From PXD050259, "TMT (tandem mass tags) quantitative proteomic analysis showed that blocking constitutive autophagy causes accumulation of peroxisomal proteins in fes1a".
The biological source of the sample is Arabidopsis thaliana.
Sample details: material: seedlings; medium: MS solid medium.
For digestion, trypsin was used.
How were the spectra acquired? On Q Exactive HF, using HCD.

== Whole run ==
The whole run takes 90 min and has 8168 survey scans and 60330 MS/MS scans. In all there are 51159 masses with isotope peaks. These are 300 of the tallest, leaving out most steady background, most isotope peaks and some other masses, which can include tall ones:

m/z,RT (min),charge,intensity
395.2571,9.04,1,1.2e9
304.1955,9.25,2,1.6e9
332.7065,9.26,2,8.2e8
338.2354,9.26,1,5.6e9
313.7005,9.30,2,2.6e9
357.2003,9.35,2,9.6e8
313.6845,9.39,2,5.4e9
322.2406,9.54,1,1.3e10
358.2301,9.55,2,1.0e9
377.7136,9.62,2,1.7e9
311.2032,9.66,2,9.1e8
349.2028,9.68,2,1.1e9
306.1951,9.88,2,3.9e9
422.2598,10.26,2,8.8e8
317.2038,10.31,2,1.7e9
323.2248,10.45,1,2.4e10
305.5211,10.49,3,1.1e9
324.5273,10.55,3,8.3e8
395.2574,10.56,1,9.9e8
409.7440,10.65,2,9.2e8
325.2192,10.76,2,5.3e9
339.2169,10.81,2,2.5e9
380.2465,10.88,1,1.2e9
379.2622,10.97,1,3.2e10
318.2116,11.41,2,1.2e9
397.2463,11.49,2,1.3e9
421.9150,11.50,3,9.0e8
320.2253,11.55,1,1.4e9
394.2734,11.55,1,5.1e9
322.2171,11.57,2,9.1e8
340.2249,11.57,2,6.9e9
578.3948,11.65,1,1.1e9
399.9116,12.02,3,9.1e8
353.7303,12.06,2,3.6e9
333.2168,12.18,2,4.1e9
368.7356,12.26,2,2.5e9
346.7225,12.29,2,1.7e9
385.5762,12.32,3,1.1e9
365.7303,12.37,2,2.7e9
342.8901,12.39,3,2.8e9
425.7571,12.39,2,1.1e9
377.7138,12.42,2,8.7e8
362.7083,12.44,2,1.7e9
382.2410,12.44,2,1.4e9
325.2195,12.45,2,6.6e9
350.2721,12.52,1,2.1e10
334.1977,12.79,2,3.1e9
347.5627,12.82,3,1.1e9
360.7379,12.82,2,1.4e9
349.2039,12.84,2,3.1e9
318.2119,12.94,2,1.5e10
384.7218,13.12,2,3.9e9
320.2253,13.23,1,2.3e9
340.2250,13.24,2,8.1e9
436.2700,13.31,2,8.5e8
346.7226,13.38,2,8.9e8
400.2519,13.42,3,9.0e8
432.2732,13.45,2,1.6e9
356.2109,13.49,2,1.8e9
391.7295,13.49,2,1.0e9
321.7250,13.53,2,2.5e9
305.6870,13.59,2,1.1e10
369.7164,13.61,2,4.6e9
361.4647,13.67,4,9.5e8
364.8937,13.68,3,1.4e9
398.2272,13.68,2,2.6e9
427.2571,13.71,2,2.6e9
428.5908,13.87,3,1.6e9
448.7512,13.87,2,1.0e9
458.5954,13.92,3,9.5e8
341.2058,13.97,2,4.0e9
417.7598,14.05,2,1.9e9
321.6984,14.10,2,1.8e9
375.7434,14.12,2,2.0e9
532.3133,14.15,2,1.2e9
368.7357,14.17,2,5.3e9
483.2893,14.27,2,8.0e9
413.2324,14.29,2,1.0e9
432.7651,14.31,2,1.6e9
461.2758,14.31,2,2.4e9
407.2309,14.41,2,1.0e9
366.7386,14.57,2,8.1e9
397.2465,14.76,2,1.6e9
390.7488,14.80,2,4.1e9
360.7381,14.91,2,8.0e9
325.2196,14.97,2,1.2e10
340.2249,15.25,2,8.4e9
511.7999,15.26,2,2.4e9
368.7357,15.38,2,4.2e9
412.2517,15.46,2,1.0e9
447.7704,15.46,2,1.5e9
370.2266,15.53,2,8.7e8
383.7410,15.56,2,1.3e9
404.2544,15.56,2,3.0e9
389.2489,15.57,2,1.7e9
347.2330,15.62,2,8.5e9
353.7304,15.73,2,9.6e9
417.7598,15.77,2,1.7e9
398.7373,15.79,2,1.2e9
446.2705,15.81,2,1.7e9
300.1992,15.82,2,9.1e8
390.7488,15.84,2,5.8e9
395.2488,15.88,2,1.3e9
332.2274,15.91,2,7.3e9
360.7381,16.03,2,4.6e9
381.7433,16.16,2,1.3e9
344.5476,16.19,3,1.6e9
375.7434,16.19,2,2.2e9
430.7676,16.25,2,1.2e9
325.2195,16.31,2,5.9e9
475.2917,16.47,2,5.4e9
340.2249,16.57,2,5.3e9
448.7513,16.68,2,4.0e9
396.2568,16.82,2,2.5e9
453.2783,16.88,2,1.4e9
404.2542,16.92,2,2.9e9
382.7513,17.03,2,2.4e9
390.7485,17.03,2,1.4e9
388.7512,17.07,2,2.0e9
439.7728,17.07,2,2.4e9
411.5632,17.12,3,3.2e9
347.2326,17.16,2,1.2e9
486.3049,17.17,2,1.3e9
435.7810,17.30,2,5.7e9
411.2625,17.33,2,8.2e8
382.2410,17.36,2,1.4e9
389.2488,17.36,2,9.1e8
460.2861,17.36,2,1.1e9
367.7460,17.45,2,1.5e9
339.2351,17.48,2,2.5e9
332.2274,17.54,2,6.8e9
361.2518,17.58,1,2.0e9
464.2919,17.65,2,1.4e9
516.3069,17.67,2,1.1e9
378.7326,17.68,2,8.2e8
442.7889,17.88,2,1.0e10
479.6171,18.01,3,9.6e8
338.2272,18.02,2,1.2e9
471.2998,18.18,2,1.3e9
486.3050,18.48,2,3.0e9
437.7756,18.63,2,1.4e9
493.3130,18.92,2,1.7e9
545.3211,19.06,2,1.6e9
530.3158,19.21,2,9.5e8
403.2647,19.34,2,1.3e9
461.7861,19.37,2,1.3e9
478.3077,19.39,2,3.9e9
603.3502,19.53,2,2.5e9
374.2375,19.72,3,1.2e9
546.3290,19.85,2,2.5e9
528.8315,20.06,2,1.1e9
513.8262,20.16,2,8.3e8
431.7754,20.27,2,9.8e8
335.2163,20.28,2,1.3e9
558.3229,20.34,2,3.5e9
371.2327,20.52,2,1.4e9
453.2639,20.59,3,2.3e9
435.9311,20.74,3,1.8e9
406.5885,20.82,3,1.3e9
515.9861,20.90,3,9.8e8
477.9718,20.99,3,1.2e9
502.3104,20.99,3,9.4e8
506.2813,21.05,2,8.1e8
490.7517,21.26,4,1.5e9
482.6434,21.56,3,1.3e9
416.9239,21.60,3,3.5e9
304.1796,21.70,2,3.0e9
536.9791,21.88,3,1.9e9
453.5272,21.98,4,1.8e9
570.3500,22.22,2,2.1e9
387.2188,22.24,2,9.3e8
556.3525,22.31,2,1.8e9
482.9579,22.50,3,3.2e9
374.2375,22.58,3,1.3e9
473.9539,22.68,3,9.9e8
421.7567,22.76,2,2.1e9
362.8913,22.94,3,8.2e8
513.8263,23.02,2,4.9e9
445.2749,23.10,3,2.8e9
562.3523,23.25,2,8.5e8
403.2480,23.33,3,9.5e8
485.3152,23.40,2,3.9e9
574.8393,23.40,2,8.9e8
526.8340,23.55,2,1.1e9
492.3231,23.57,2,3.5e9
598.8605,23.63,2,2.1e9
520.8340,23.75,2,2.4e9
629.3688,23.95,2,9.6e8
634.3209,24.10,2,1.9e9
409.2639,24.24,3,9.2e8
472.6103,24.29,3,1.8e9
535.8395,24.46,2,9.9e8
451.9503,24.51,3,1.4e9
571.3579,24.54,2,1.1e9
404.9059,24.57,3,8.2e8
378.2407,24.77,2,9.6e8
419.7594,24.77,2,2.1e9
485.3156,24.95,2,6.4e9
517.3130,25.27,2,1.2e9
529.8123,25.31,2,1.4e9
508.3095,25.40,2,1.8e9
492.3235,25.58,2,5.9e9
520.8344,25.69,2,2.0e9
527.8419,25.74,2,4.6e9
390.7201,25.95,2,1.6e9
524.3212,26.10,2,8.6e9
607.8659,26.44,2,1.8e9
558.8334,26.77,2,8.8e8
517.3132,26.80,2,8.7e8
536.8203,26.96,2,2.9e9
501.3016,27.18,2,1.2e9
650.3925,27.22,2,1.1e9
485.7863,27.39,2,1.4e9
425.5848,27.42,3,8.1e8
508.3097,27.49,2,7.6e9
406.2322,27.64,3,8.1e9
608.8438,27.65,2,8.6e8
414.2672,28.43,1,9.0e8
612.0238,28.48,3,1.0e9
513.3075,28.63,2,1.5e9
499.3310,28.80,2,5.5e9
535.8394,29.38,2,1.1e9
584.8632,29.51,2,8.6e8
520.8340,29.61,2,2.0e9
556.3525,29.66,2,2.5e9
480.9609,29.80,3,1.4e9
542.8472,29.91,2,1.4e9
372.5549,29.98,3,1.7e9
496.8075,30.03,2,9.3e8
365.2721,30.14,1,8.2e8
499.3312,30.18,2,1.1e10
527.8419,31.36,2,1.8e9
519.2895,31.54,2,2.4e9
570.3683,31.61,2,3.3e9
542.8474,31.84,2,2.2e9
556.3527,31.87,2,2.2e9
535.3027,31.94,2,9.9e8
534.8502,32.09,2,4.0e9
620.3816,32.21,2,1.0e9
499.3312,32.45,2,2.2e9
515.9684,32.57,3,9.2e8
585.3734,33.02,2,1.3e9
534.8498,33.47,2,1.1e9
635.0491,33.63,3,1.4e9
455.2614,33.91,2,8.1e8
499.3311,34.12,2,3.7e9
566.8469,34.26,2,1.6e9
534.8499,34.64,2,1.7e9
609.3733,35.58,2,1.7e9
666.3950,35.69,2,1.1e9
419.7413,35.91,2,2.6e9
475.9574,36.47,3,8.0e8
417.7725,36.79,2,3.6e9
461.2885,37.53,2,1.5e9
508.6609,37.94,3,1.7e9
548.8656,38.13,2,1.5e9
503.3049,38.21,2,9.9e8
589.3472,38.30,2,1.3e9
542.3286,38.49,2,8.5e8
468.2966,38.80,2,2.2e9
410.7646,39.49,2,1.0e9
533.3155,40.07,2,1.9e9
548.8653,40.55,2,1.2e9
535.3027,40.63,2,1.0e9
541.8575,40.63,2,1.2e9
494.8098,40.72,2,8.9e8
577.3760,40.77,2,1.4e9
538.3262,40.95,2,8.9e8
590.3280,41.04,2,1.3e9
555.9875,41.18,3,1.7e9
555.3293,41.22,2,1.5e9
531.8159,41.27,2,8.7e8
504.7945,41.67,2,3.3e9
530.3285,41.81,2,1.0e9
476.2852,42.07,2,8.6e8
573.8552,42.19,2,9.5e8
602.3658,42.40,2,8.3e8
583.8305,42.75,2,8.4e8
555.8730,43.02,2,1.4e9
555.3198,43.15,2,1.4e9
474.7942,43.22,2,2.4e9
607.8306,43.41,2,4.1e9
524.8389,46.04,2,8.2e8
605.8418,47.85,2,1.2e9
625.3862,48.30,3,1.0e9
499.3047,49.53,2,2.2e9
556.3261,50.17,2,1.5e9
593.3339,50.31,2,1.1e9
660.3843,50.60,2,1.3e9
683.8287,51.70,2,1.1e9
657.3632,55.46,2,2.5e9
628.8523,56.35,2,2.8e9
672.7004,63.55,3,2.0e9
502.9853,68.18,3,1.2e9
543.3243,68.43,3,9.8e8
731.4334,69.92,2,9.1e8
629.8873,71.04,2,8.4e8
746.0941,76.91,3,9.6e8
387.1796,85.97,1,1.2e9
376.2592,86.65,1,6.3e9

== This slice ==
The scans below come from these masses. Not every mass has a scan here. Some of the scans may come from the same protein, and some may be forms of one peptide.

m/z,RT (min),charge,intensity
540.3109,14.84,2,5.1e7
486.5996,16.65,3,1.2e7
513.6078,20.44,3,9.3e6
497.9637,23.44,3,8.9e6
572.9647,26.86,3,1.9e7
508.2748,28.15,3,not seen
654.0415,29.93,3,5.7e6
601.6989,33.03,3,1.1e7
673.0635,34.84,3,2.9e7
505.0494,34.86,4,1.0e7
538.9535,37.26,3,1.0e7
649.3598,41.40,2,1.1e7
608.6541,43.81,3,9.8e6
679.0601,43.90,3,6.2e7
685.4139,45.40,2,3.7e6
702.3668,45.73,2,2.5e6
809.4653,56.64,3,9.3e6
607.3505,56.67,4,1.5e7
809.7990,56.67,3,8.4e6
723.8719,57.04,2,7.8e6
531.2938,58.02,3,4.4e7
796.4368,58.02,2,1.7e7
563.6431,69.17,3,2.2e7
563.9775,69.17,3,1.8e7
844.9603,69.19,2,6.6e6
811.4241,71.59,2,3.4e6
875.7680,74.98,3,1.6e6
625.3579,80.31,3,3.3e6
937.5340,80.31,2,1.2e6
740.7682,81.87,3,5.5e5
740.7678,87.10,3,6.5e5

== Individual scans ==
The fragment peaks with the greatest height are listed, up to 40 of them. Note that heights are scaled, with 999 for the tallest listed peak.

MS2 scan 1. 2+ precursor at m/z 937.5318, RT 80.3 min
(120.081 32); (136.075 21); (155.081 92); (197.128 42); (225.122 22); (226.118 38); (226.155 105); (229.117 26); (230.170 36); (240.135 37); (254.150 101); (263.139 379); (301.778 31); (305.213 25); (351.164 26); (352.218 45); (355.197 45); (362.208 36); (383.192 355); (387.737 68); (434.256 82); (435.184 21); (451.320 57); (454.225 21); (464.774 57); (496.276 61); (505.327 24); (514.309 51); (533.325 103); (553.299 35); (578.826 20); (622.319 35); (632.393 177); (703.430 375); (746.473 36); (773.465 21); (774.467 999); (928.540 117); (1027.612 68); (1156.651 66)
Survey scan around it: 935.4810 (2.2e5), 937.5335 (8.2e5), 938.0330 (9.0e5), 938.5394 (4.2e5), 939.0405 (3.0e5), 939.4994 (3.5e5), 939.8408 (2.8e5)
Peaks accounted for: imm. F 120.081 | PG internal 155.081 | VP internal 197.128 | APG internal 226.118 | VE internal 229.117 | AAP internal 240.135 | PGV internal 254.150 | y2 263.139 | intact tag 305.213 | y3 362.208 | PGVE internal 383.192 | b1 434.256 | PGVEL internal 496.276 | a2 505.327 | b2 533.325 | PGVELG internal 553.299 | b3 632.393 | b4 703.430 | a5 746.473 | b5 774.467 | b7 928.540 | b8 1027.612 | b9 1156.651
Sequences that fit:
  [TMTpro]-EVVAAPGVELGSVVPF | 0.99
From: Dihydrolipoyllysine-residue acetyltransferase component 5 of pyruvate dehydrogenase complex, chloroplastic (EMB3003, Q9C8P0)

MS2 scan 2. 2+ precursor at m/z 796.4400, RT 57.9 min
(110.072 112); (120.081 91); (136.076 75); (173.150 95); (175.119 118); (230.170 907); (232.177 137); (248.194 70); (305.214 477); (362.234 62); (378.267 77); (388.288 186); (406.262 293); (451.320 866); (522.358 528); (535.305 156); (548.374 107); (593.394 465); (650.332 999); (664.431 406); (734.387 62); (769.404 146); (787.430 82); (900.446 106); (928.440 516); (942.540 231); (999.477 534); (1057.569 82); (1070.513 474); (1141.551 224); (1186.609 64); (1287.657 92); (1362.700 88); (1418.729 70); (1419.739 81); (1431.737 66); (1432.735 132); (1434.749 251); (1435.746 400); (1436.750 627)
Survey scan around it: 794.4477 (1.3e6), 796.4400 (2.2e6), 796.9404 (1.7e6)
Peaks accounted for: imm. F 120.081 | intact tag 305.214 | a1 378.267 | b1 406.262 | y1 451.320 | y2 522.358 | b2 535.305 | y3 593.394 | b3 650.332 | y4 664.431 | precursor-H2O++ 787.430 | a5 900.446 | b5 928.440 | y6 942.540 | b6 999.477 | y7 1057.569 | b7 1070.513 | b8 1141.551 | y8 1186.609
Sequences that fit:
  [TMTpro]-TEDFMAAAK[TMTpro] | 0.99
From: 3-isopropylmalate dehydratase large subunit, chloroplastic (IIL1, Q94AR8)

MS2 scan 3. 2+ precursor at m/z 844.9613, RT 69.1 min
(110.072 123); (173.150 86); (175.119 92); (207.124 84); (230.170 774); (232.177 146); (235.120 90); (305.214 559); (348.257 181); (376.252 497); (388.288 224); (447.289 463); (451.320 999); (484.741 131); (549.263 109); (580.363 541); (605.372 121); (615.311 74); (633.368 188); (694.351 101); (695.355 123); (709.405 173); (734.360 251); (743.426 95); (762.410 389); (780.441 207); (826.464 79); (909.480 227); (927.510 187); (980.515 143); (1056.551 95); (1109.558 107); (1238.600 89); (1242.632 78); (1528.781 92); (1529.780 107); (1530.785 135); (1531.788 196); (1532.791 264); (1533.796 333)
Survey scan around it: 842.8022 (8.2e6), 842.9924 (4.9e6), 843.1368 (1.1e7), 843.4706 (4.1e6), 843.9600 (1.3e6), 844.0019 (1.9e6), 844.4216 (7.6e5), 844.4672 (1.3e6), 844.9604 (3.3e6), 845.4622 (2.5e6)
Peaks accounted for: intact tag 305.214 | a1 348.257 | b1 376.252 | b2 447.289 | y1 451.320 | y2 580.363 | a3 605.372 | b3 633.368 | y3 709.405 | b4 762.410 | y4 780.441 | b5 909.480 | y5 927.510 | b6 980.515 | y6 1056.551 | b7 1109.558 | b8 1238.600 | y7 1242.632
Sequences that fit:
  [TMTpro]-AAWEFAEEK[TMTpro] | 0.99
From: NAD-dependent epimerase/dehydratase domain-containing protein (At5g58490, A0A178UP34)

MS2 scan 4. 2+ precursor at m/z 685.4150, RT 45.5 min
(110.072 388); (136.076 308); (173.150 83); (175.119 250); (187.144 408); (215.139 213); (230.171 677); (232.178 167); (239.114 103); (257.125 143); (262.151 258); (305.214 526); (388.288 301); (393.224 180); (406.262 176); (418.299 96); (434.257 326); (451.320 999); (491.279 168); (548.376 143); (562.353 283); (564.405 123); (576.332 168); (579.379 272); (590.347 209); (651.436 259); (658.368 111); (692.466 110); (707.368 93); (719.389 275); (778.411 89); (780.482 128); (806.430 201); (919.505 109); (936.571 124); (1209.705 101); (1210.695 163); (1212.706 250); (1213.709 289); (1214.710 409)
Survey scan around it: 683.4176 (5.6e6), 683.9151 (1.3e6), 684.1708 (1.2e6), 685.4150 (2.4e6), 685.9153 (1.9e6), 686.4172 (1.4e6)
Peaks accounted for: intact tag 305.214 | a1 406.262 | b1 434.257 | y1 451.320 | b2 491.279 | a3 562.353 | y2 564.405 | b3 590.347 | y3 651.436 | b4 719.389 | y4 780.482 | b5 806.430 | b6 919.505 | y6 936.571
Sequences that fit:
  [TMTpro]-EGVESLK[TMTpro] | 0.95
From: NAD-dependent epimerase/dehydratase domain-containing protein (At5g58490, A0A178UP34)

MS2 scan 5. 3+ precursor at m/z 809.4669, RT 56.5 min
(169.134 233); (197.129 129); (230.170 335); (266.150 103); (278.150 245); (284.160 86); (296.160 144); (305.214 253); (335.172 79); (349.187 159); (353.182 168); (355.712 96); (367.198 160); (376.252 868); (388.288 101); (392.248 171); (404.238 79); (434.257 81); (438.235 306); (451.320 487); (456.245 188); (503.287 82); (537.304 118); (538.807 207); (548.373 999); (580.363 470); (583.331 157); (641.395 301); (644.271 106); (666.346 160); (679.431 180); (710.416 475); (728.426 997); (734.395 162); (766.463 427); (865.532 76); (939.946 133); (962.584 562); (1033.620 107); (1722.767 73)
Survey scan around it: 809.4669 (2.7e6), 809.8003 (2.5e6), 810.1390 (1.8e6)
Peaks accounted for: PV-CO internal 169.134 | PV internal 197.129 | PPA internal 266.150 | PPT-H2O internal 278.150 | PVS internal 284.160 | PPT internal 296.160 | intact tag 305.214 | PPAS internal 353.182 | PPTA internal 367.198 | b1 376.252 | PPTAA internal 438.235 | y1 451.320 | PPTAAV internal 537.304 | y2 580.363 | b4 641.395 | y3 679.431 | b5-H2O 710.416 | b5 728.426 | y4 766.463 | y5 865.532 | y6 962.584 | y7 1033.620
Sequences that fit:
  [TMTpro]-APPASPPTAAVEAPVSVEK[TMTpro] | 0.99
From: Dihydrolipoyllysine-residue acetyltransferase component 5 of pyruvate dehydrogenase complex, chloroplastic (EMB3003, Q9C8P0)

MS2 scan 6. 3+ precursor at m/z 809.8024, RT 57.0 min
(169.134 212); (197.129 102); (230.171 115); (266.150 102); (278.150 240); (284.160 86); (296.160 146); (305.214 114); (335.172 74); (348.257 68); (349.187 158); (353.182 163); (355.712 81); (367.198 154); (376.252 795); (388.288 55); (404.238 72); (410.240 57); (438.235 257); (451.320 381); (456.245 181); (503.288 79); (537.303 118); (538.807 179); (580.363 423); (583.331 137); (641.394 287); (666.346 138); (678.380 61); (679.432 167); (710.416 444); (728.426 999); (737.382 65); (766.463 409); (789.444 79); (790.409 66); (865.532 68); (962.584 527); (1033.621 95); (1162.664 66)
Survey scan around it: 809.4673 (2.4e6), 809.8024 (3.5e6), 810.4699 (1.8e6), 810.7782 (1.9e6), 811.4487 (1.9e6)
Peaks accounted for: PV-CO internal 169.134 | PV internal 197.129 | PPA internal 266.150 | PPT-H2O internal 278.150 | PVS internal 284.160 | PPT internal 296.160 | intact tag 305.214 | a1 348.257 | PPAS internal 353.182 | PPTA internal 367.198 | b1 376.252 | PPTAA internal 438.235 | y1 451.320 | PPTAAV internal 537.303 | y2 580.363 | b4 641.394 | y3 679.432 | b5-H2O 710.416 | b5 728.426 | y4 766.463 | y5 865.532 | y6 962.584 | y7 1033.621 | y8 1162.664
Sequences that fit:
  [TMTpro]-APPASPPTAAVEAPVSVEK[TMTpro] as its M+1 isotope | 0.99
From: Dihydrolipoyllysine-residue acetyltransferase component 5 of pyruvate dehydrogenase complex, chloroplastic (EMB3003, Q9C8P0)

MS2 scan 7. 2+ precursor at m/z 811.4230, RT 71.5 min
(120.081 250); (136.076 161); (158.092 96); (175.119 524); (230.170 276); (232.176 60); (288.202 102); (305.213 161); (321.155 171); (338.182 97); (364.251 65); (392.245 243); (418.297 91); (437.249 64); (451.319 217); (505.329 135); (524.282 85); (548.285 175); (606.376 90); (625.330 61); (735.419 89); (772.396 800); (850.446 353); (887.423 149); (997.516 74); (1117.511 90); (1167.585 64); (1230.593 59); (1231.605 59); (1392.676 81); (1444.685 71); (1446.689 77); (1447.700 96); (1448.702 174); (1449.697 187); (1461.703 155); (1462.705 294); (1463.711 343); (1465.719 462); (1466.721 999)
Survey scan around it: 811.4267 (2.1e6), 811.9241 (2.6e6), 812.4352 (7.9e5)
Peaks accounted for: imm. F 120.081 | imm. Y 136.076 | y1-NH3 158.092 | y1 175.119 | intact tag 305.213 | y2-NH3 321.155 | y2 338.182 | a1 364.251 | b1 392.245 | y3 437.249 | b2 505.329 | y4 524.282 | b3 606.376 | y5 625.330 | b4 735.419 | y6 772.396 | b5 850.446 | y7 887.423 | b6 997.516 | y9 1117.511 | b8-H2O 1167.585 | y10 1230.593 | y10 isotope 1231.605
Sequences that fit:
  [TMTpro]-SLTEDFTSVYR | 0.99
From: Alpha-dioxygenase 1 (DOX1, Q9SGH6)

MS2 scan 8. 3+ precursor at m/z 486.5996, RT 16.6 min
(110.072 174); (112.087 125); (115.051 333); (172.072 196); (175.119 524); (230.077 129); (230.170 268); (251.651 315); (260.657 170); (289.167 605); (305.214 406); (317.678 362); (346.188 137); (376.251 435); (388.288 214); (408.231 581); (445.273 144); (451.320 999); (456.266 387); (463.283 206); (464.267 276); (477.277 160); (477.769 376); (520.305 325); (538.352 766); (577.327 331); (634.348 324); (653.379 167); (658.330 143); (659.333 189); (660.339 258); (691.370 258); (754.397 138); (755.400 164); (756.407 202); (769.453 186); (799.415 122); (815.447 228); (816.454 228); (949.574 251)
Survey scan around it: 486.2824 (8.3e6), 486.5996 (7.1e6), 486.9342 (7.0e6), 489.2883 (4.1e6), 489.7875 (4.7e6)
Peaks accounted for: GGG internal 172.072 | GGD internal 230.077 | intact tag 305.214 | b1 376.251 | b2-H2O 445.273 | y1 451.320 | b2 463.283 | b3 520.305 | y2 538.352 | b4 577.327 | b5 634.348 | y3 653.379 | b6 691.370
Sequences that fit:
  [TMTpro]-ASGGGGGGDSK[TMTpro] | 0.99
From: Dihydrolipoyllysine-residue acetyltransferase component 5 of pyruvate dehydrogenase complex, chloroplastic (EMB3003, Q9C8P0)

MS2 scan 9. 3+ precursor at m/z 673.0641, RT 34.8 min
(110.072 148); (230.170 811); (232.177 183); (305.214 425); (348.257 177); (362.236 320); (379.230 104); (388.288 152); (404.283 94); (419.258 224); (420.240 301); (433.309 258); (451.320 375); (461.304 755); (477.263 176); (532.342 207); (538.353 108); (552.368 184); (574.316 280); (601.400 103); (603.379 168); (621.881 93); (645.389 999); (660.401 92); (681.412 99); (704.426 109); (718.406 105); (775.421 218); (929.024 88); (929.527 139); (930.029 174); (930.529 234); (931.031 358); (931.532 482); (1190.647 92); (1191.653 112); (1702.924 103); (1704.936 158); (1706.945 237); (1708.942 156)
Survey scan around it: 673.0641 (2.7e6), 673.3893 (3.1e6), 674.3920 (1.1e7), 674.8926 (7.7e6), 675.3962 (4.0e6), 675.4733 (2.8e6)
Peaks accounted for: intact tag 305.214 | b1 419.258 | y1-H2O 433.309 | y1 451.320 | b2 532.342 | y2 552.368 | y5++ 621.881 | b3 660.401 | y3 681.412 | b4 775.421
Sequences that fit:
  [TMTpro]-NLQDEK[TMTpro]ETK[TMTpro] | 0.99
From: NAD-dependent epimerase/dehydratase domain-containing protein (At5g58490, A0A178UP34)

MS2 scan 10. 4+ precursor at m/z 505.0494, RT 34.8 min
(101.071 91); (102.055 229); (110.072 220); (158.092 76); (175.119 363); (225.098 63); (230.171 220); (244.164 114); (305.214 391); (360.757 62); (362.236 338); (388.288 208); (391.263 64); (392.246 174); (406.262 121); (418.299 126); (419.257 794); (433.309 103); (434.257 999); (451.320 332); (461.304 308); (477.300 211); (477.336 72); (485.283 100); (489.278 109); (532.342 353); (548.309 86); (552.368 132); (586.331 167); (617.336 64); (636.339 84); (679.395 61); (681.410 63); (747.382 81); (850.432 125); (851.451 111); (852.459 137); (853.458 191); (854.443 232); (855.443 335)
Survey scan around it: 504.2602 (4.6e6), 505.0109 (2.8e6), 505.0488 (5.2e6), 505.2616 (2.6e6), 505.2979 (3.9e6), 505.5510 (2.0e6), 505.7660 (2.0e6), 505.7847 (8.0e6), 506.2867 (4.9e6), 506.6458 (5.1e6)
Same neutral mass as scan 9, in a different charge state and at about the same time. The peaks in common include scan 9's b1, b2, y1, y2 and y3.
Peaks accounted for: imm. Q 101.071 | imm. E 102.055 | intact tag 305.214 | a1 391.263 | b1 419.257 | y1-H2O 433.309 | y1 451.320 | b2 532.342 | y2 552.368 | y6++ 679.395 | y3 681.410
Sequences that fit:
  [TMTpro]-NLQDEK[TMTpro]ETK[TMTpro] | 0.99
From: NAD-dependent epimerase/dehydratase domain-containing protein (At5g58490, A0A178UP34)

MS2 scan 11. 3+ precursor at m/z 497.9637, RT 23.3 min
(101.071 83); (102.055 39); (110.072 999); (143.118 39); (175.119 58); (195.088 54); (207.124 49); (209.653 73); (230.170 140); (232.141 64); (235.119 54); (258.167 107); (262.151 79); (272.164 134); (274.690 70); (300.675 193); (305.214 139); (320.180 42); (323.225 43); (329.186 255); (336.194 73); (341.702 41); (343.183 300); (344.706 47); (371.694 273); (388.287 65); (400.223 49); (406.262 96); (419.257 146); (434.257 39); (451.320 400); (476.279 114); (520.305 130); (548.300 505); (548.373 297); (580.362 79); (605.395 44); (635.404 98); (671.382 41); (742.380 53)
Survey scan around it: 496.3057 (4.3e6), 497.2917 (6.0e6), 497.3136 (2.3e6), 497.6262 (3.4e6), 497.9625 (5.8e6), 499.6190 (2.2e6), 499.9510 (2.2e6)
Peaks accounted for: imm. Q 101.071 | imm. E 102.055 | imm. H 110.072 | b2++ 272.164 | b3++ 300.675 | intact tag 305.214 | b4++ 336.194 | b5++ 400.223 | b1 406.262 | y1 451.320 | y2 580.362 | b4 671.382
Sequences that fit:
  [TMTpro]-THGAQIEK[TMTpro] | 0.99
From: DNA topoisomerase 1 alpha (TOP1A, P30181)

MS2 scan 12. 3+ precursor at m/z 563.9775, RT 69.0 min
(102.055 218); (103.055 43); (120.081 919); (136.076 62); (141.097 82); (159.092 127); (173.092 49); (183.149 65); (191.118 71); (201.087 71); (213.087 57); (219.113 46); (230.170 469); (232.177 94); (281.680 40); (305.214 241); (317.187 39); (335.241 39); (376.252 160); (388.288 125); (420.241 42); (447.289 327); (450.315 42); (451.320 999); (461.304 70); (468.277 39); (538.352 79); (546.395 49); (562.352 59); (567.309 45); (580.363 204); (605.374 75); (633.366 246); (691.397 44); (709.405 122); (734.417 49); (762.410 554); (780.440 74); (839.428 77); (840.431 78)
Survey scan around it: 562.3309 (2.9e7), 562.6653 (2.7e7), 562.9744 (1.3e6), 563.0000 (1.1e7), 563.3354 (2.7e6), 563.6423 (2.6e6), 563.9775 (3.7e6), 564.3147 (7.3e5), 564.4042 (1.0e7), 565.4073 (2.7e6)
Peaks accounted for: imm. E 102.055 | imm. F 120.081 | imm. W 159.092 | AE-CO internal 173.092 | FA-CO internal 191.118 | AE internal 201.087 | FA internal 219.113 | y2-H2O++ 281.680 | intact tag 305.214 | b1 376.252 | b2 447.289 | y1 451.320 | y2-H2O 562.352 | y2 580.363 | a3 605.374 | b3 633.366 | y3-H2O 691.397 | y3 709.405 | a4 734.417 | b4 762.410 | y4 780.440
Sequences that fit:
  [TMTpro]-AAWEFAEEK[TMTpro] as its M+1 isotope | 0.99
From: NAD-dependent epimerase/dehydratase domain-containing protein (At5g58490, A0A178UP34)

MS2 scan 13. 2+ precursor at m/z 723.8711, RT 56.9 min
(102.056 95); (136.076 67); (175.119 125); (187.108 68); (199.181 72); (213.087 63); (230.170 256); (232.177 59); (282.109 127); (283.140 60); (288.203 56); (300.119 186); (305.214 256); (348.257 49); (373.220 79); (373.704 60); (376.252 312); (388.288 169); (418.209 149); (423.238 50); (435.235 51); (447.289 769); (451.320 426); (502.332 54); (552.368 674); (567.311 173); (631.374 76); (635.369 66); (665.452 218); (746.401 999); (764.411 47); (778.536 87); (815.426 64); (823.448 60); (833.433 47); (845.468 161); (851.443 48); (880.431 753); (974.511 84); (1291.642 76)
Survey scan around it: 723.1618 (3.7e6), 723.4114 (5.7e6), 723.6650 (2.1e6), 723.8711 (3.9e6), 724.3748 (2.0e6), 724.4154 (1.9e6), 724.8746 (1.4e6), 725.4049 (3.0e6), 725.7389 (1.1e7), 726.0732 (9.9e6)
Peaks accounted for: imm. Y 136.076 | y1 175.119 | intact tag 305.214 | y3-NH3 418.209 | y3 435.235 | b2 567.311 | y7 880.431
Sequences that fit:
  [TMTpro]-FDPANYPYR | 0.90
From: Alpha-dioxygenase 1 (DOX1, Q9SGH6)
Another precursor seems to contribute: [TMTpro]-AAPSDVETSSK[TMTpro]DESVLITK[TMTpro]/4 at m/z 723.16, with b2 447.289 | y1 451.320 | y2 552.368 | b4 631.374 | y3 665.452 | b5 746.401 | y4 778.536 | b6 845.468 | b7 974.511

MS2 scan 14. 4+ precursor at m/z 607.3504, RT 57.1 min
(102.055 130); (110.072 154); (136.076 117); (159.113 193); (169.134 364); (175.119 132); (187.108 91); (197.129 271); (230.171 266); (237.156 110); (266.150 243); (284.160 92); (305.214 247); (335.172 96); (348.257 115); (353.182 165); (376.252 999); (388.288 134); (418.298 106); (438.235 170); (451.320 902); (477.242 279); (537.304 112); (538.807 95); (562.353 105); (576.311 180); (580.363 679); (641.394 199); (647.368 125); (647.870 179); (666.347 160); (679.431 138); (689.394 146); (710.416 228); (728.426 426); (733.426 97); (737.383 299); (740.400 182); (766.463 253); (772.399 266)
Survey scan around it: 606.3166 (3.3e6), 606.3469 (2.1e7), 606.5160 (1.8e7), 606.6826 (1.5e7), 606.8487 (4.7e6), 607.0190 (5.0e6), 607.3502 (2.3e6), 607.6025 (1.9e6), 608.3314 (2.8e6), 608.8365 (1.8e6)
Same neutral mass as scan 5, at another charge. Shared peaks include that scan's b1, b4, b5, y1, y2, y3 and y4.
Peaks accounted for: imm. E 102.055 | VS-CO internal 159.113 | PV-CO internal 169.134 | VS internal 187.108 | PV internal 197.129 | PPA internal 266.150 | PVS internal 284.160 | intact tag 305.214 | a1 348.257 | PPAS internal 353.182 | b1 376.252 | PPTAA internal 438.235 | y1 451.320 | PPTAAV internal 537.304 | y2-H2O 562.353 | y2 580.363 | b4 641.394 | y3 679.431 | b5-H2O 710.416 | b5 728.426 | y4 766.463
Sequences that fit:
  [TMTpro]-APPASPPTAAVEAPVSVEK[TMTpro] | 0.90
From: Dihydrolipoyllysine-residue acetyltransferase component 5 of pyruvate dehydrogenase complex, chloroplastic (EMB3003, Q9C8P0)

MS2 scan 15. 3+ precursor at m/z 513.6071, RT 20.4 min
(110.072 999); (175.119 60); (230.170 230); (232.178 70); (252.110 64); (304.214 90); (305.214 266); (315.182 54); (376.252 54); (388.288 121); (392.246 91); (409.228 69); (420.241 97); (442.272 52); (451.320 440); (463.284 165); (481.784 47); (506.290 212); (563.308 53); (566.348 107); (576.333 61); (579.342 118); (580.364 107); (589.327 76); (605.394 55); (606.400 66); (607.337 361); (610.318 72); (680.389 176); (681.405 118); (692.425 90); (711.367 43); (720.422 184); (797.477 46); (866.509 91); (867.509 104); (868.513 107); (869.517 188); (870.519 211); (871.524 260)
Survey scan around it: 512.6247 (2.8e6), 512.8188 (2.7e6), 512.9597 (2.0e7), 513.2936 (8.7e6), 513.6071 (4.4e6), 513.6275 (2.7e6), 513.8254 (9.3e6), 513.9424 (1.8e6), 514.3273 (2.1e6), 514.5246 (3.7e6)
Peaks accounted for: intact tag 305.214 | y1 451.320 | b2 463.284 | y2 580.364 | b3 610.318 | y3 681.405 | b4 711.367
Sequences that fit:
  [TMTpro]-TGM[Oxidation]TM[Oxidation]TEK[TMTpro] | 0.99
From: 3-isopropylmalate dehydratase large subunit, chloroplastic (IIL1, Q94AR8)

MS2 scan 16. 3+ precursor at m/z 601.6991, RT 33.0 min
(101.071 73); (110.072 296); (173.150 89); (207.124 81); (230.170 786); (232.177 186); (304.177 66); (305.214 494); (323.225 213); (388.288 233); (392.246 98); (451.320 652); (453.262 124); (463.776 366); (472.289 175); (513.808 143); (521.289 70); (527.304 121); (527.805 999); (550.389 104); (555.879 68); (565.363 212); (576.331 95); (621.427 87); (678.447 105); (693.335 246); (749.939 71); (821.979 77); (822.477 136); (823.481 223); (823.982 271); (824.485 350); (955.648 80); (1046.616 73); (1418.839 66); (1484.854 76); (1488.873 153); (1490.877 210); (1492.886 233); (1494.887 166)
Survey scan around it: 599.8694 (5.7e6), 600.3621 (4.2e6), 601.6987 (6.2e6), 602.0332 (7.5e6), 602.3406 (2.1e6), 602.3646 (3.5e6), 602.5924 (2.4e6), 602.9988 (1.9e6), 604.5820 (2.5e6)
Peaks accounted for: intact tag 305.214 | b1 392.246 | y1 451.320 | b2 521.289 | y4++ 555.879 | y2 565.363 | y3 678.447 | b4 693.335
Sequences that fit:
  [TMTpro]-SEGDK[TMTpro]LNK[TMTpro] | 0.99
From: Dihydrolipoyllysine-residue acetyltransferase component 5 of pyruvate dehydrogenase complex, chloroplastic (EMB3003, Q9C8P0)

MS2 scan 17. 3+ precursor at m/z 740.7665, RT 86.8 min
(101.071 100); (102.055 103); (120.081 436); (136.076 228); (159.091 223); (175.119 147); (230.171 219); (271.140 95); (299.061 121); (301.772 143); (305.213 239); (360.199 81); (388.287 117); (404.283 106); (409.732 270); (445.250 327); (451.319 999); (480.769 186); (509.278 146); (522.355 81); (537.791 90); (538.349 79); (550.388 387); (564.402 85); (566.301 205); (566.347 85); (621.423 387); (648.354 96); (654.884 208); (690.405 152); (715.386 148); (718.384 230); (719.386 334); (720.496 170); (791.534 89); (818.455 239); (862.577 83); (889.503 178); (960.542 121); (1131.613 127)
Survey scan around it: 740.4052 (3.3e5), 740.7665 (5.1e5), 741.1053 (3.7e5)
Peaks accounted for: imm. Q 101.071 | imm. E 102.055 | QAA internal 271.140 | intact tag 305.213 | y1 451.319 | y2 550.388 | y3 621.423 | b3 648.354 | b4 719.386 | y4 720.496 | y5 791.534 | b5 818.455 | y6 862.577 | b6 889.503 | b7 960.542 | b10 1131.613
Sequences that fit:
  [TMTpro]-DVEAVAAGGGVQAAVAVK[TMTpro] | 0.99
From: Dihydrolipoyllysine-residue acetyltransferase component 5 of pyruvate dehydrogenase complex, chloroplastic (EMB3003, Q9C8P0)

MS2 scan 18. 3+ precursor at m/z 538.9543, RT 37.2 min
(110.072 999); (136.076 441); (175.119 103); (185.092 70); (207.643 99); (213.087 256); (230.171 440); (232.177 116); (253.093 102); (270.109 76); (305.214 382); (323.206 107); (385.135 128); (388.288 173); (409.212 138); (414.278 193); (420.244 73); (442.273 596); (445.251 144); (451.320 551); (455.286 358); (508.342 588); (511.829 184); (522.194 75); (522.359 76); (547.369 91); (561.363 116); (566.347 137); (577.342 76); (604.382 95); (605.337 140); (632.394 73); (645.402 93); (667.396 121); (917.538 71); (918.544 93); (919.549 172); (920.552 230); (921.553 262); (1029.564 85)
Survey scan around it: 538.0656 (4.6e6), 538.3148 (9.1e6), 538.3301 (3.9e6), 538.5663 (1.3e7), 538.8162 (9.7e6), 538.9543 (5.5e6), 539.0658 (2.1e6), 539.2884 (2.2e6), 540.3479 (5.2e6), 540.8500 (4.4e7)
Peaks accounted for: imm. H 110.072 | imm. Y 136.076 | PD-CO internal 185.092 | PD internal 213.087 | intact tag 305.214 | b4++ 409.212 | a1 414.278 | b1 442.273 | y1 451.320 | y2 566.347 | a2 577.342 | b2 605.337 | y3 667.396
Sequences that fit:
  [TMTpro]-HYPDMTDK[TMTpro] | 0.99
From: Alpha-dioxygenase 1 (DOX1, Q9SGH6)

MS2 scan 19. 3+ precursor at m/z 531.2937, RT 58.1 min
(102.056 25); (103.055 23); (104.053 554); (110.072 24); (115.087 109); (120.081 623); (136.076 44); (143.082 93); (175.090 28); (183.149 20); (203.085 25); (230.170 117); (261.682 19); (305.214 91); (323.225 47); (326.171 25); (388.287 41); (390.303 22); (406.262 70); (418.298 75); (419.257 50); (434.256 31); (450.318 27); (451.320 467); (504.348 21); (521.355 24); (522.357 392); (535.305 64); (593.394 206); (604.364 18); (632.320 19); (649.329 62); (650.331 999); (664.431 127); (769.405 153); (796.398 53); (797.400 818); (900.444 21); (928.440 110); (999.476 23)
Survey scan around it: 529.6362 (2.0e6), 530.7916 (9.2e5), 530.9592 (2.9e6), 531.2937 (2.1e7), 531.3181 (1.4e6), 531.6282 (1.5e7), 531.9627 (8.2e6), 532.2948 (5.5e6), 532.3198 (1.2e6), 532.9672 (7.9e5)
The same neutral mass as scan 2, in a different charge state and at about the same time. The peaks in common include scan 2's b2, b3, b5, b6, y1, y2, y3 and y4.
Peaks accounted for: imm. E 102.056 | imm. M 104.053 | AA-CO internal 115.087 | imm. F 120.081 | AA internal 143.082 | MA-CO internal 175.090 | MA internal 203.085 | y2++ 261.682 | intact tag 305.214 | b1 406.262 | y1 451.320 | y2-H2O 504.348 | y2 522.357 | b2 535.305 | y3 593.394 | b3-H2O 632.320 | b3 650.331 | y4 664.431 | a4 769.405 | b4 797.400 | a5 900.444 | b5 928.440 | b6 999.476
Sequences that fit:
  [TMTpro]-TEDFMAAAK[TMTpro] | 0.99
From: 3-isopropylmalate dehydratase large subunit, chloroplastic (IIL1, Q94AR8)

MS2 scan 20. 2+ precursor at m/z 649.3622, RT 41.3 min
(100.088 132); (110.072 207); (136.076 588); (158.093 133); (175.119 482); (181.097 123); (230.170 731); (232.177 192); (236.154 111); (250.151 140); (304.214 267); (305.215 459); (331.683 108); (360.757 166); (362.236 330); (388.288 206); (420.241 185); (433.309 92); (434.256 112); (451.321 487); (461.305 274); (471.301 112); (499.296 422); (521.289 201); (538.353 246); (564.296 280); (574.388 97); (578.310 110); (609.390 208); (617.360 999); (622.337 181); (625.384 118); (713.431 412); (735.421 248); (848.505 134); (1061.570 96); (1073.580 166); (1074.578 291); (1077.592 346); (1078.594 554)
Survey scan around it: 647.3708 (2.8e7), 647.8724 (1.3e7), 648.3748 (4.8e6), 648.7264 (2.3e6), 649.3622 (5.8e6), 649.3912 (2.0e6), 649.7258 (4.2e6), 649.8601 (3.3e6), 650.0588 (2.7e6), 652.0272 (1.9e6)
Peaks accounted for: y1-NH3 158.093 | y1 175.119 | intact tag 305.215 | y5-CH4SO 499.296 | b2 521.289 | precursor-CH4SO++ 617.360 | b3 622.337 | y7-CH4SO 713.431 | b4 735.421 | b5 848.505
Sequences that fit:
  [TMTpro]-TDTLLAGM[Oxidation]R | 0.90
From: Alpha-dioxygenase 1 (DOX1, Q9SGH6)

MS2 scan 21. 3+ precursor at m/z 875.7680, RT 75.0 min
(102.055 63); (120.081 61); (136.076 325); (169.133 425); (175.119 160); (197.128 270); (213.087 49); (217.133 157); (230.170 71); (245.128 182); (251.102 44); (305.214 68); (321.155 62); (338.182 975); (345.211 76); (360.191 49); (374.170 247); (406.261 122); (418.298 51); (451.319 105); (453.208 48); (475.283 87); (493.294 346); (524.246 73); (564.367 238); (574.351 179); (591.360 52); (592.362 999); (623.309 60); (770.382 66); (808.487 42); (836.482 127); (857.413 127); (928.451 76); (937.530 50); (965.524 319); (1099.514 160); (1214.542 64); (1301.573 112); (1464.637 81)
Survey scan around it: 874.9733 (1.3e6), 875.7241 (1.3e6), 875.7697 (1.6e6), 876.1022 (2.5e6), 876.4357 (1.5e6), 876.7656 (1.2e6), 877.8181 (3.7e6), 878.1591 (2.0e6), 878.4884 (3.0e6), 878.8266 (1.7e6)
Peaks accounted for: imm. E 102.055 | imm. F 120.081 | imm. Y 136.076 | VP-CO internal 169.133 | y1 175.119 | VP internal 197.128 | PF-CO internal 217.133 | PF internal 245.128 | YS internal 251.102 | intact tag 305.214 | y2-NH3 321.155 | y2 338.182 | PVY internal 360.191 | PFE internal 374.170 | b1 406.261 | y3 453.208 | b2-H2O 475.283 | b2 493.294 | y4 524.246 | a3 564.367 | b3-H2O 574.351 | b3 592.362 | y5 623.309 | y6 770.382 | a5 808.487 | b5 836.482 | y7 857.413 | y8 928.451 | a6 937.530 | b6 965.524 | y10 1099.514 | y11 1214.542 | y12 1301.573 | y13 1464.637
Sequences that fit:
  [TMTpro]-TSVPFEPVYSDGNASFVADYR | 0.99
From: 3-isopropylmalate dehydratase large subunit, chloroplastic (IIL1, Q94AR8)

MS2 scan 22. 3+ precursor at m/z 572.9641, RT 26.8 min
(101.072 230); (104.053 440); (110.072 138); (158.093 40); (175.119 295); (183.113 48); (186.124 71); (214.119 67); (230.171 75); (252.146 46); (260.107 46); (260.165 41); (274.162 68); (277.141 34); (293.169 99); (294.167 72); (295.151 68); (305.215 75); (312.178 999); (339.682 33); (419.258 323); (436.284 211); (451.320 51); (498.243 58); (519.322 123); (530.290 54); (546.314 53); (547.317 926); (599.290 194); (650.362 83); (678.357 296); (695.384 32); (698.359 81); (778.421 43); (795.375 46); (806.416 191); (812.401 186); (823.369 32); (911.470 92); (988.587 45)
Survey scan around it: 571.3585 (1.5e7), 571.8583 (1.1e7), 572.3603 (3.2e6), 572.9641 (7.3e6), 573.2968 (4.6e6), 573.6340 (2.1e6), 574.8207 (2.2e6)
Peaks accounted for: imm. Q 101.072 | imm. M 104.053 | imm. H 110.072 | y1-NH3 158.093 | y1 175.119 | VN-CO internal 186.124 | VN internal 214.119 | QM internal 260.107 | y2-H2O 294.167 | y2-NH3 295.151 | intact tag 305.215 | y2 312.178 | b1 419.258 | y4 498.243 | a2 519.322 | b2-NH3 530.290 | b2 547.317 | y5 599.290 | a3 650.362 | b3 678.357 | y6 698.359 | a4 778.421 | y7-NH3 795.375 | b4 806.416 | y7 812.401 | y8 911.470
Sequences that fit:
  [TMTpro]-NQMQVNVTADHR | 0.99
From: Dihydrolipoyllysine-residue acetyltransferase component 5 of pyruvate dehydrogenase complex, chloroplastic (EMB3003, Q9C8P0)

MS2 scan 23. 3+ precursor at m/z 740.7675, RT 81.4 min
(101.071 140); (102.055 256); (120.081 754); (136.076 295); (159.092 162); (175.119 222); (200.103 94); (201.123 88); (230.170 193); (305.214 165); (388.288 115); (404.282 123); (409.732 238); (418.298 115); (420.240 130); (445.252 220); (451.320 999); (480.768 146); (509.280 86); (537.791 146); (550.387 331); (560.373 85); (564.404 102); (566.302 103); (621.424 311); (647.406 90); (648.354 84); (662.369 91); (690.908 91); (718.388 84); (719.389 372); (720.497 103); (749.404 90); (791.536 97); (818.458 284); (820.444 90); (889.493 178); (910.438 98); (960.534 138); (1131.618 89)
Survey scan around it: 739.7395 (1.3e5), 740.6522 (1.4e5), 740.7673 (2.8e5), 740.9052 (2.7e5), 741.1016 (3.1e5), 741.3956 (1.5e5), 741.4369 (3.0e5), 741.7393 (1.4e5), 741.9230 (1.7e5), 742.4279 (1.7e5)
The same precursor as scan 17, but 5 min earlier. The peaks in common include scan 17's b5, b6, b7, y1, y2, y3, y4 and y5.
Peaks accounted for: imm. Q 101.071 | imm. E 102.055 | QA internal 200.103 | intact tag 305.214 | b1 420.240 | y1 451.320 | y2 550.387 | y3 621.424 | b3 648.354 | b4 719.389 | y4 720.497 | y5 791.536 | b5 818.458 | b6 889.493 | b7 960.534
Sequences that fit:
  [TMTpro]-DVEAVAAGGGVQAAVAVK[TMTpro] | 0.99
From: Dihydrolipoyllysine-residue acetyltransferase component 5 of pyruvate dehydrogenase complex, chloroplastic (EMB3003, Q9C8P0)

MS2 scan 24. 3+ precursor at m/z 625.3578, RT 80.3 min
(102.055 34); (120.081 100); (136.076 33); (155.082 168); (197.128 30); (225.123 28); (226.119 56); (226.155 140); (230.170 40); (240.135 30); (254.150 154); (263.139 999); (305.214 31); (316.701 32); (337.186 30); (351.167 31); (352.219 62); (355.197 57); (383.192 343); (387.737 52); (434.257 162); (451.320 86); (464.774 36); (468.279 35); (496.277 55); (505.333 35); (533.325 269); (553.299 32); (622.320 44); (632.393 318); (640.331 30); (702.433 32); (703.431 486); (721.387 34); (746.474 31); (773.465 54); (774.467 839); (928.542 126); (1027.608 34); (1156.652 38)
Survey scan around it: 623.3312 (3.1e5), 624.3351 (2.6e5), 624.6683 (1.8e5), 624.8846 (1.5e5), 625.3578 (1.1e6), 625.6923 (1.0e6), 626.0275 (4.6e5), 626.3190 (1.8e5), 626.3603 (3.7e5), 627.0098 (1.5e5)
Same neutral mass as scan 1, at another charge and at about the same time. Shared peaks include scan 1's b2, b3, b4, b5, b7, b8, b9 and y2.
Peaks accounted for: imm. E 102.055 | imm. F 120.081 | PG internal 155.082 | VP internal 197.128 | APG internal 226.119 | AAP internal 240.135 | PGV internal 254.150 | y2 263.139 | intact tag 305.214 | PGVE internal 383.192 | b1 434.257 | PGVEL internal 496.277 | a2 505.333 | b2 533.325 | PGVELG internal 553.299 | b3 632.393 | b4 703.431 | a5 746.474 | b5 774.467 | b7 928.542 | b8 1027.608 | b9 1156.652
Sequences that fit:
  [TMTpro]-EVVAAPGVELGSVVPF | 0.99
From: Dihydrolipoyllysine-residue acetyltransferase component 5 of pyruvate dehydrogenase complex, chloroplastic (EMB3003, Q9C8P0)

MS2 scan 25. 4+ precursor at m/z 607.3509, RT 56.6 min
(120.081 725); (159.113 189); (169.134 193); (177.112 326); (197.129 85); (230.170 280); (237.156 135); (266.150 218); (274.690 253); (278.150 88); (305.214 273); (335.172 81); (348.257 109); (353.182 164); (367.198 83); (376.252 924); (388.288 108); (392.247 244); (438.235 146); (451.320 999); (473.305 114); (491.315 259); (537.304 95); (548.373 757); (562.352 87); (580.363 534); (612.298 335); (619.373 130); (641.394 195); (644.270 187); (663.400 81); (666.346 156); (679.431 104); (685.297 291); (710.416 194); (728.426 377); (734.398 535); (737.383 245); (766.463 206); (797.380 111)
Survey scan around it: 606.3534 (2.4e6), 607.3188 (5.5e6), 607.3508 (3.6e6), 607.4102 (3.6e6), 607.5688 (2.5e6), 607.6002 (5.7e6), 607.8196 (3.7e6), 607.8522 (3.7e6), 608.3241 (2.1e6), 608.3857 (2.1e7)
The same precursor as scan 14. The peaks in common include that scan's b1, b4, b5, y1, y2, y3 and y4.
Peaks accounted for: PPA internal 266.150 | intact tag 305.214 | a1 348.257 | PPAS internal 353.182 | PPTA internal 367.198 | b1 376.252 | PPTAA internal 438.235 | y1 451.320 | b2 473.305 | PPTAAV internal 537.304 | y2-H2O 562.352 | y2 580.363 | b4 641.394 | y3 679.431 | b5-H2O 710.416 | b5 728.426 | y4 766.463
Sequences that fit:
  [TMTpro]-APPASPPTAAVEAPVSVEK[TMTpro] | 0.90
From: Dihydrolipoyllysine-residue acetyltransferase component 5 of pyruvate dehydrogenase complex, chloroplastic (EMB3003, Q9C8P0)

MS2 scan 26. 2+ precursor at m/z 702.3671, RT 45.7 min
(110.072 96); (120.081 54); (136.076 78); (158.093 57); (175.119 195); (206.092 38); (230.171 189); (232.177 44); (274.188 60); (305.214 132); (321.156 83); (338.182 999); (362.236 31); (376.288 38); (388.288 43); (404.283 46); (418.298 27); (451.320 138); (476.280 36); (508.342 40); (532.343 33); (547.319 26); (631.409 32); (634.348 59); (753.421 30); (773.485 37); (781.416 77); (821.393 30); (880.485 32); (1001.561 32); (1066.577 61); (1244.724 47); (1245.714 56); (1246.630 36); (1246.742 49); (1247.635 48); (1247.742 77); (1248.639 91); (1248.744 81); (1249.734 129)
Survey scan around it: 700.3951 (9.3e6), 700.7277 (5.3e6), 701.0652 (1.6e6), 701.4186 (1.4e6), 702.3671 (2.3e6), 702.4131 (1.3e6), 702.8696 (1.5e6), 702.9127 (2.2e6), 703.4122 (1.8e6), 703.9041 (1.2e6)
Peaks accounted for: imm. F 120.081 | imm. Y 136.076 | y1-NH3 158.093 | y1 175.119 | intact tag 305.214 | y2-NH3 321.156 | y2 338.182 | b1 362.236 | b2 476.280 | b3 547.319 | b4 634.348 | a5 753.421 | b5 781.416 | b6 880.485
Sequences that fit:
  [TMTpro]-GNASFVADYR | 0.99
From: 3-isopropylmalate dehydratase large subunit, chloroplastic (IIL1, Q94AR8)

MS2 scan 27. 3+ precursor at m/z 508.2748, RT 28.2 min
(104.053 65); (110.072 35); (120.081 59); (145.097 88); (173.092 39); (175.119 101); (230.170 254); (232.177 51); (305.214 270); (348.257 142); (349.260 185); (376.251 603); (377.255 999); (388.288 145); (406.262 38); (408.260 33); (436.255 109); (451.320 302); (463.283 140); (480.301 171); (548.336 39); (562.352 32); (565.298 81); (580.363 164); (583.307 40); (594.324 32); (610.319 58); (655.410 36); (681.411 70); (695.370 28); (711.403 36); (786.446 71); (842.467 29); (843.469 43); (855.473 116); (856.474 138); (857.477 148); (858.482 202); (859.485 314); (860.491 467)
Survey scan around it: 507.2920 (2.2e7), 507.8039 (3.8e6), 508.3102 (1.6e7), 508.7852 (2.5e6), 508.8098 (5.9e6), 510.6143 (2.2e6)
Against scan 15, this peptide measures about 16.00 Da lighter. Shared peaks include that scan's b2, y1, y2 and y3. Moved by the same mass: that scan's b3 to 594.324, b4 to 695.370.
Peaks accounted for: imm. M 104.053 | intact tag 305.214 | b1 406.262 | y1 451.320 | b2 463.283 | y2-H2O 562.352 | y2 580.363 | b3 594.324 | y3 681.411 | b4 695.370
Sequences that fit:
  [TMTpro]-TGMTM[Oxidation]TEK[TMTpro] | 0.75
  [TMTpro]-TGM[Oxidation]TMTEK[TMTpro] | 0.15
The doubt is over which residue is modified.
From: 3-isopropylmalate dehydratase large subunit, chloroplastic (IIL1, Q94AR8)

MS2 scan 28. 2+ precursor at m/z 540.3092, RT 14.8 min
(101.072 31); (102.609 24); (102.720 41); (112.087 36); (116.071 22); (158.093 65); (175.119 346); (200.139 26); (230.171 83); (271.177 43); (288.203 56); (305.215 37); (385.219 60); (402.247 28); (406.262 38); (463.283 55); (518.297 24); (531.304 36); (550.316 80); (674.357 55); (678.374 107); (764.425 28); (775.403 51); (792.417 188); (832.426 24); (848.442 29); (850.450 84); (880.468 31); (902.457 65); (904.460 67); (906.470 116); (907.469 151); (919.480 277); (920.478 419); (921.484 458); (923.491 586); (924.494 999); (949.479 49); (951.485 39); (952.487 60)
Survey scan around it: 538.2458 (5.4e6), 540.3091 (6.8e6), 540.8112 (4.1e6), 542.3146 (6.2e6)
Peaks accounted for: imm. Q 101.072 | imm. R-NH3 112.087 | y1-NH3 158.093 | y1 175.119 | y2-NH3 271.177 | y2 288.203 | intact tag 305.215 | y3-NH3 385.219 | y3 402.247 | b1 406.262 | b2 463.283 | precursor-H2O++ 531.304 | b3 550.316 | y6 674.357 | b4 678.374 | a5 764.425 | b5 792.417
Sequences that fit:
  [TMTpro]-TGSQNIR | 0.99
From: Alpha-dioxygenase 1 (DOX1, Q9SGH6)

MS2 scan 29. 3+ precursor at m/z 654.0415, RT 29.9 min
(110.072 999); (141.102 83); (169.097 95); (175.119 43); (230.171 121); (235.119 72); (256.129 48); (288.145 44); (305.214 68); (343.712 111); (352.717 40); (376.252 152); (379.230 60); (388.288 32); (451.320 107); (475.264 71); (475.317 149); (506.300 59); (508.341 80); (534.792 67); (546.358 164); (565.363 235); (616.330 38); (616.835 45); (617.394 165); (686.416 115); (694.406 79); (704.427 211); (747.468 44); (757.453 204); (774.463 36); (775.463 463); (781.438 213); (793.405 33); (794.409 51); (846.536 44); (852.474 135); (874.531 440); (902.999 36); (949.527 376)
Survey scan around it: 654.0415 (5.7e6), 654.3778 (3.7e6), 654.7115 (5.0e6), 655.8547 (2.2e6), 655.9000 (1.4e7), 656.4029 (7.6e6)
Peaks accounted for: imm. H 110.072 | PA-CO internal 141.102 | PA internal 169.097 | HP internal 235.119 | PAS internal 256.129 | intact tag 305.214 | b1 376.252 | y1 451.320 | y7++ 475.264 | b2 475.317 | b8++ 506.300 | y2 508.341 | y8-H2O++ 534.792 | b3 546.358 | y3 565.363 | b4 617.394 | b5-H2O 686.416 | y4 694.406 | b5 704.427 | a6 747.468 | b6-H2O 757.453 | b6 775.463 | y5 781.438 | a7 846.536 | y6 852.474 | b7 874.531 | y7 949.527
Sequences that fit:
  [TMTpro]-AVAASAVHPASEGGK[TMTpro] | 0.99
From: Dihydrolipoyllysine-residue acetyltransferase component 5 of pyruvate dehydrogenase complex, chloroplastic (EMB3003, Q9C8P0)

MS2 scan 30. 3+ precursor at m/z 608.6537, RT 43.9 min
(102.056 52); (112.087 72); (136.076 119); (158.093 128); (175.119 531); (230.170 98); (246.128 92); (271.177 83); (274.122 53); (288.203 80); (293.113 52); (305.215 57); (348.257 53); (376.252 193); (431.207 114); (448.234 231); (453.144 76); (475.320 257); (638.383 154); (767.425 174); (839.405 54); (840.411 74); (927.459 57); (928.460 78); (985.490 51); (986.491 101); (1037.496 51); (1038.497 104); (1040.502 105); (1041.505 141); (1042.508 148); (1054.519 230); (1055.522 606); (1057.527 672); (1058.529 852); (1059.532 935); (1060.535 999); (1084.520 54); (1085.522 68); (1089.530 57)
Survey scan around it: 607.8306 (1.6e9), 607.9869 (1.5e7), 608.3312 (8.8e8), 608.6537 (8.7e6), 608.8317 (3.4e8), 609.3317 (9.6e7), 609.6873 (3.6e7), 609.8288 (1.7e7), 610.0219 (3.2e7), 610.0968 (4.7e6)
Peaks accounted for: imm. E 102.056 | imm. R-NH3 112.087 | y1-NH3 158.093 | y1 175.119 | y4++ 246.128 | intact tag 305.215
Sequences that fit:
  [TMTpro]-LNEPQVC[Carbamidomethyl]VSTTNR as its M+2 isotope | 0.25
  [TMTpro]-LNEPQVC[Carbamidomethyl]VSTTN[Deamidated]R as its M+1 isotope | 0.05
  [TMTpro]-AVWDAVM[Oxidation]NNEVVR as its M+1 isotope | 0.05
From: 3-isopropylmalate dehydratase large subunit, chloroplastic (IIL1, Q94AR8), if the peptide is right

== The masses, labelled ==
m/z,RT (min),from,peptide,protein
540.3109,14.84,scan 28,[TMTpro]-TGSQNIR,DOX1
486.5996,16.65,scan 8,[TMTpro]-ASGGGGGGDSK[TMTpro],EMB3003
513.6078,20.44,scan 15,[TMTpro]-TGM[Oxidation]TM[Oxidation]TEK[TMTpro],IIL1
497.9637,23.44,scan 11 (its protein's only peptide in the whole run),[TMTpro]-THGAQIEK[TMTpro],TOP1A (rests on one peptide)
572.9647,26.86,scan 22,[TMTpro]-NQMQVNVTADHR,EMB3003
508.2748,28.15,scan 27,[TMTpro]-TGMTM[Oxidation]TEK[TMTpro] (site uncertain),IIL1
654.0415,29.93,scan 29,[TMTpro]-AVAASAVHPASEGGK[TMTpro],EMB3003
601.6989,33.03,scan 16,[TMTpro]-SEGDK[TMTpro]LNK[TMTpro],EMB3003
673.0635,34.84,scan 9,[TMTpro]-NLQDEK[TMTpro]ETK[TMTpro],NAD-dependent epimerase/dehydratase domain-containing protein (A0A178UP34)
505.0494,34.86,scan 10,[TMTpro]-NLQDEK[TMTpro]ETK[TMTpro],NAD-dependent epimerase/dehydratase domain-containing protein (A0A178UP34)
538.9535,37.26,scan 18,[TMTpro]-HYPDMTDK[TMTpro],DOX1
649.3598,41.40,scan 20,[TMTpro]-TDTLLAGM[Oxidation]R,DOX1
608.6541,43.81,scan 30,[TMTpro]-LNEPQVC[Carbamidomethyl]VSTTNR as its M+2 isotope (only a guess),"IIL1, if the peptide is right"
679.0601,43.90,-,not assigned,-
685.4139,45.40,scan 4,[TMTpro]-EGVESLK[TMTpro],NAD-dependent epimerase/dehydratase domain-containing protein (A0A178UP34)
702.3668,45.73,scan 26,[TMTpro]-GNASFVADYR,IIL1
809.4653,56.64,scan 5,[TMTpro]-APPASPPTAAVEAPVSVEK[TMTpro],EMB3003
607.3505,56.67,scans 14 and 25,[TMTpro]-APPASPPTAAVEAPVSVEK[TMTpro],EMB3003
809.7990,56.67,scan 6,[TMTpro]-APPASPPTAAVEAPVSVEK[TMTpro] as its M+1 isotope,EMB3003
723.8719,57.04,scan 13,[TMTpro]-FDPANYPYR,DOX1
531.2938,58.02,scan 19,[TMTpro]-TEDFMAAAK[TMTpro],IIL1
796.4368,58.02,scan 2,[TMTpro]-TEDFMAAAK[TMTpro],IIL1
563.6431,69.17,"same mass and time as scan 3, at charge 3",[TMTpro]-AAWEFAEEK[TMTpro],NAD-dependent epimerase/dehydratase domain-containing protein (A0A178UP34)
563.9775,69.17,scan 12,[TMTpro]-AAWEFAEEK[TMTpro] as its M+1 isotope,NAD-dependent epimerase/dehydratase domain-containing protein (A0A178UP34)
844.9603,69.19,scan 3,[TMTpro]-AAWEFAEEK[TMTpro],NAD-dependent epimerase/dehydratase domain-containing protein (A0A178UP34)
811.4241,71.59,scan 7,[TMTpro]-SLTEDFTSVYR,DOX1
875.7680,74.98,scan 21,[TMTpro]-TSVPFEPVYSDGNASFVADYR,IIL1
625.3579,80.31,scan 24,[TMTpro]-EVVAAPGVELGSVVPF,EMB3003
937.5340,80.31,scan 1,[TMTpro]-EVVAAPGVELGSVVPF,EMB3003
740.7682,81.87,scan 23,[TMTpro]-DVEAVAAGGGVQAAVAVK[TMTpro],EMB3003
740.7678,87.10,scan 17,[TMTpro]-DVEAVAAGGGVQAAVAVK[TMTpro],EMB3003

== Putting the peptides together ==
- Scans 1, 5, 6, 8, 14, 16, 17, 22, 23, 24, 25 and 29: 7 peptides of Dihydrolipoyllysine-residue acetyltransferase component 5 of pyruvate dehydrogenase complex, chloroplastic (EMB3003, Q9C8P0). These scans cover residues 62-69, 127-156, 167-181, 216-249 and 428-439 of its 465 residues.
- Scans 2, 15, 19, 21, 26 and 27: 4 peptides of 3-isopropylmalate dehydratase large subunit, chloroplastic (IIL1, Q94AR8). These scans cover residues 65-72, 318-338 and 381-389 of its 509 residues. Scan 30 may belong here too.
- Scans 3, 4, 9, 10 and 12: 3 peptides of NAD-dependent epimerase/dehydratase domain-containing protein (At5g58490, A0A178UP34). These scans cover residues 39-47, 173-181 and 312-318 of its 324 residues.
- Scans 7, 13, 18, 20 and 28: 5 peptides of Alpha-dioxygenase 1 (DOX1, Q9SGH6). These scans cover residues 83-91, 209-215, 329-337, 377-387 and 603-610 of its 639 residues.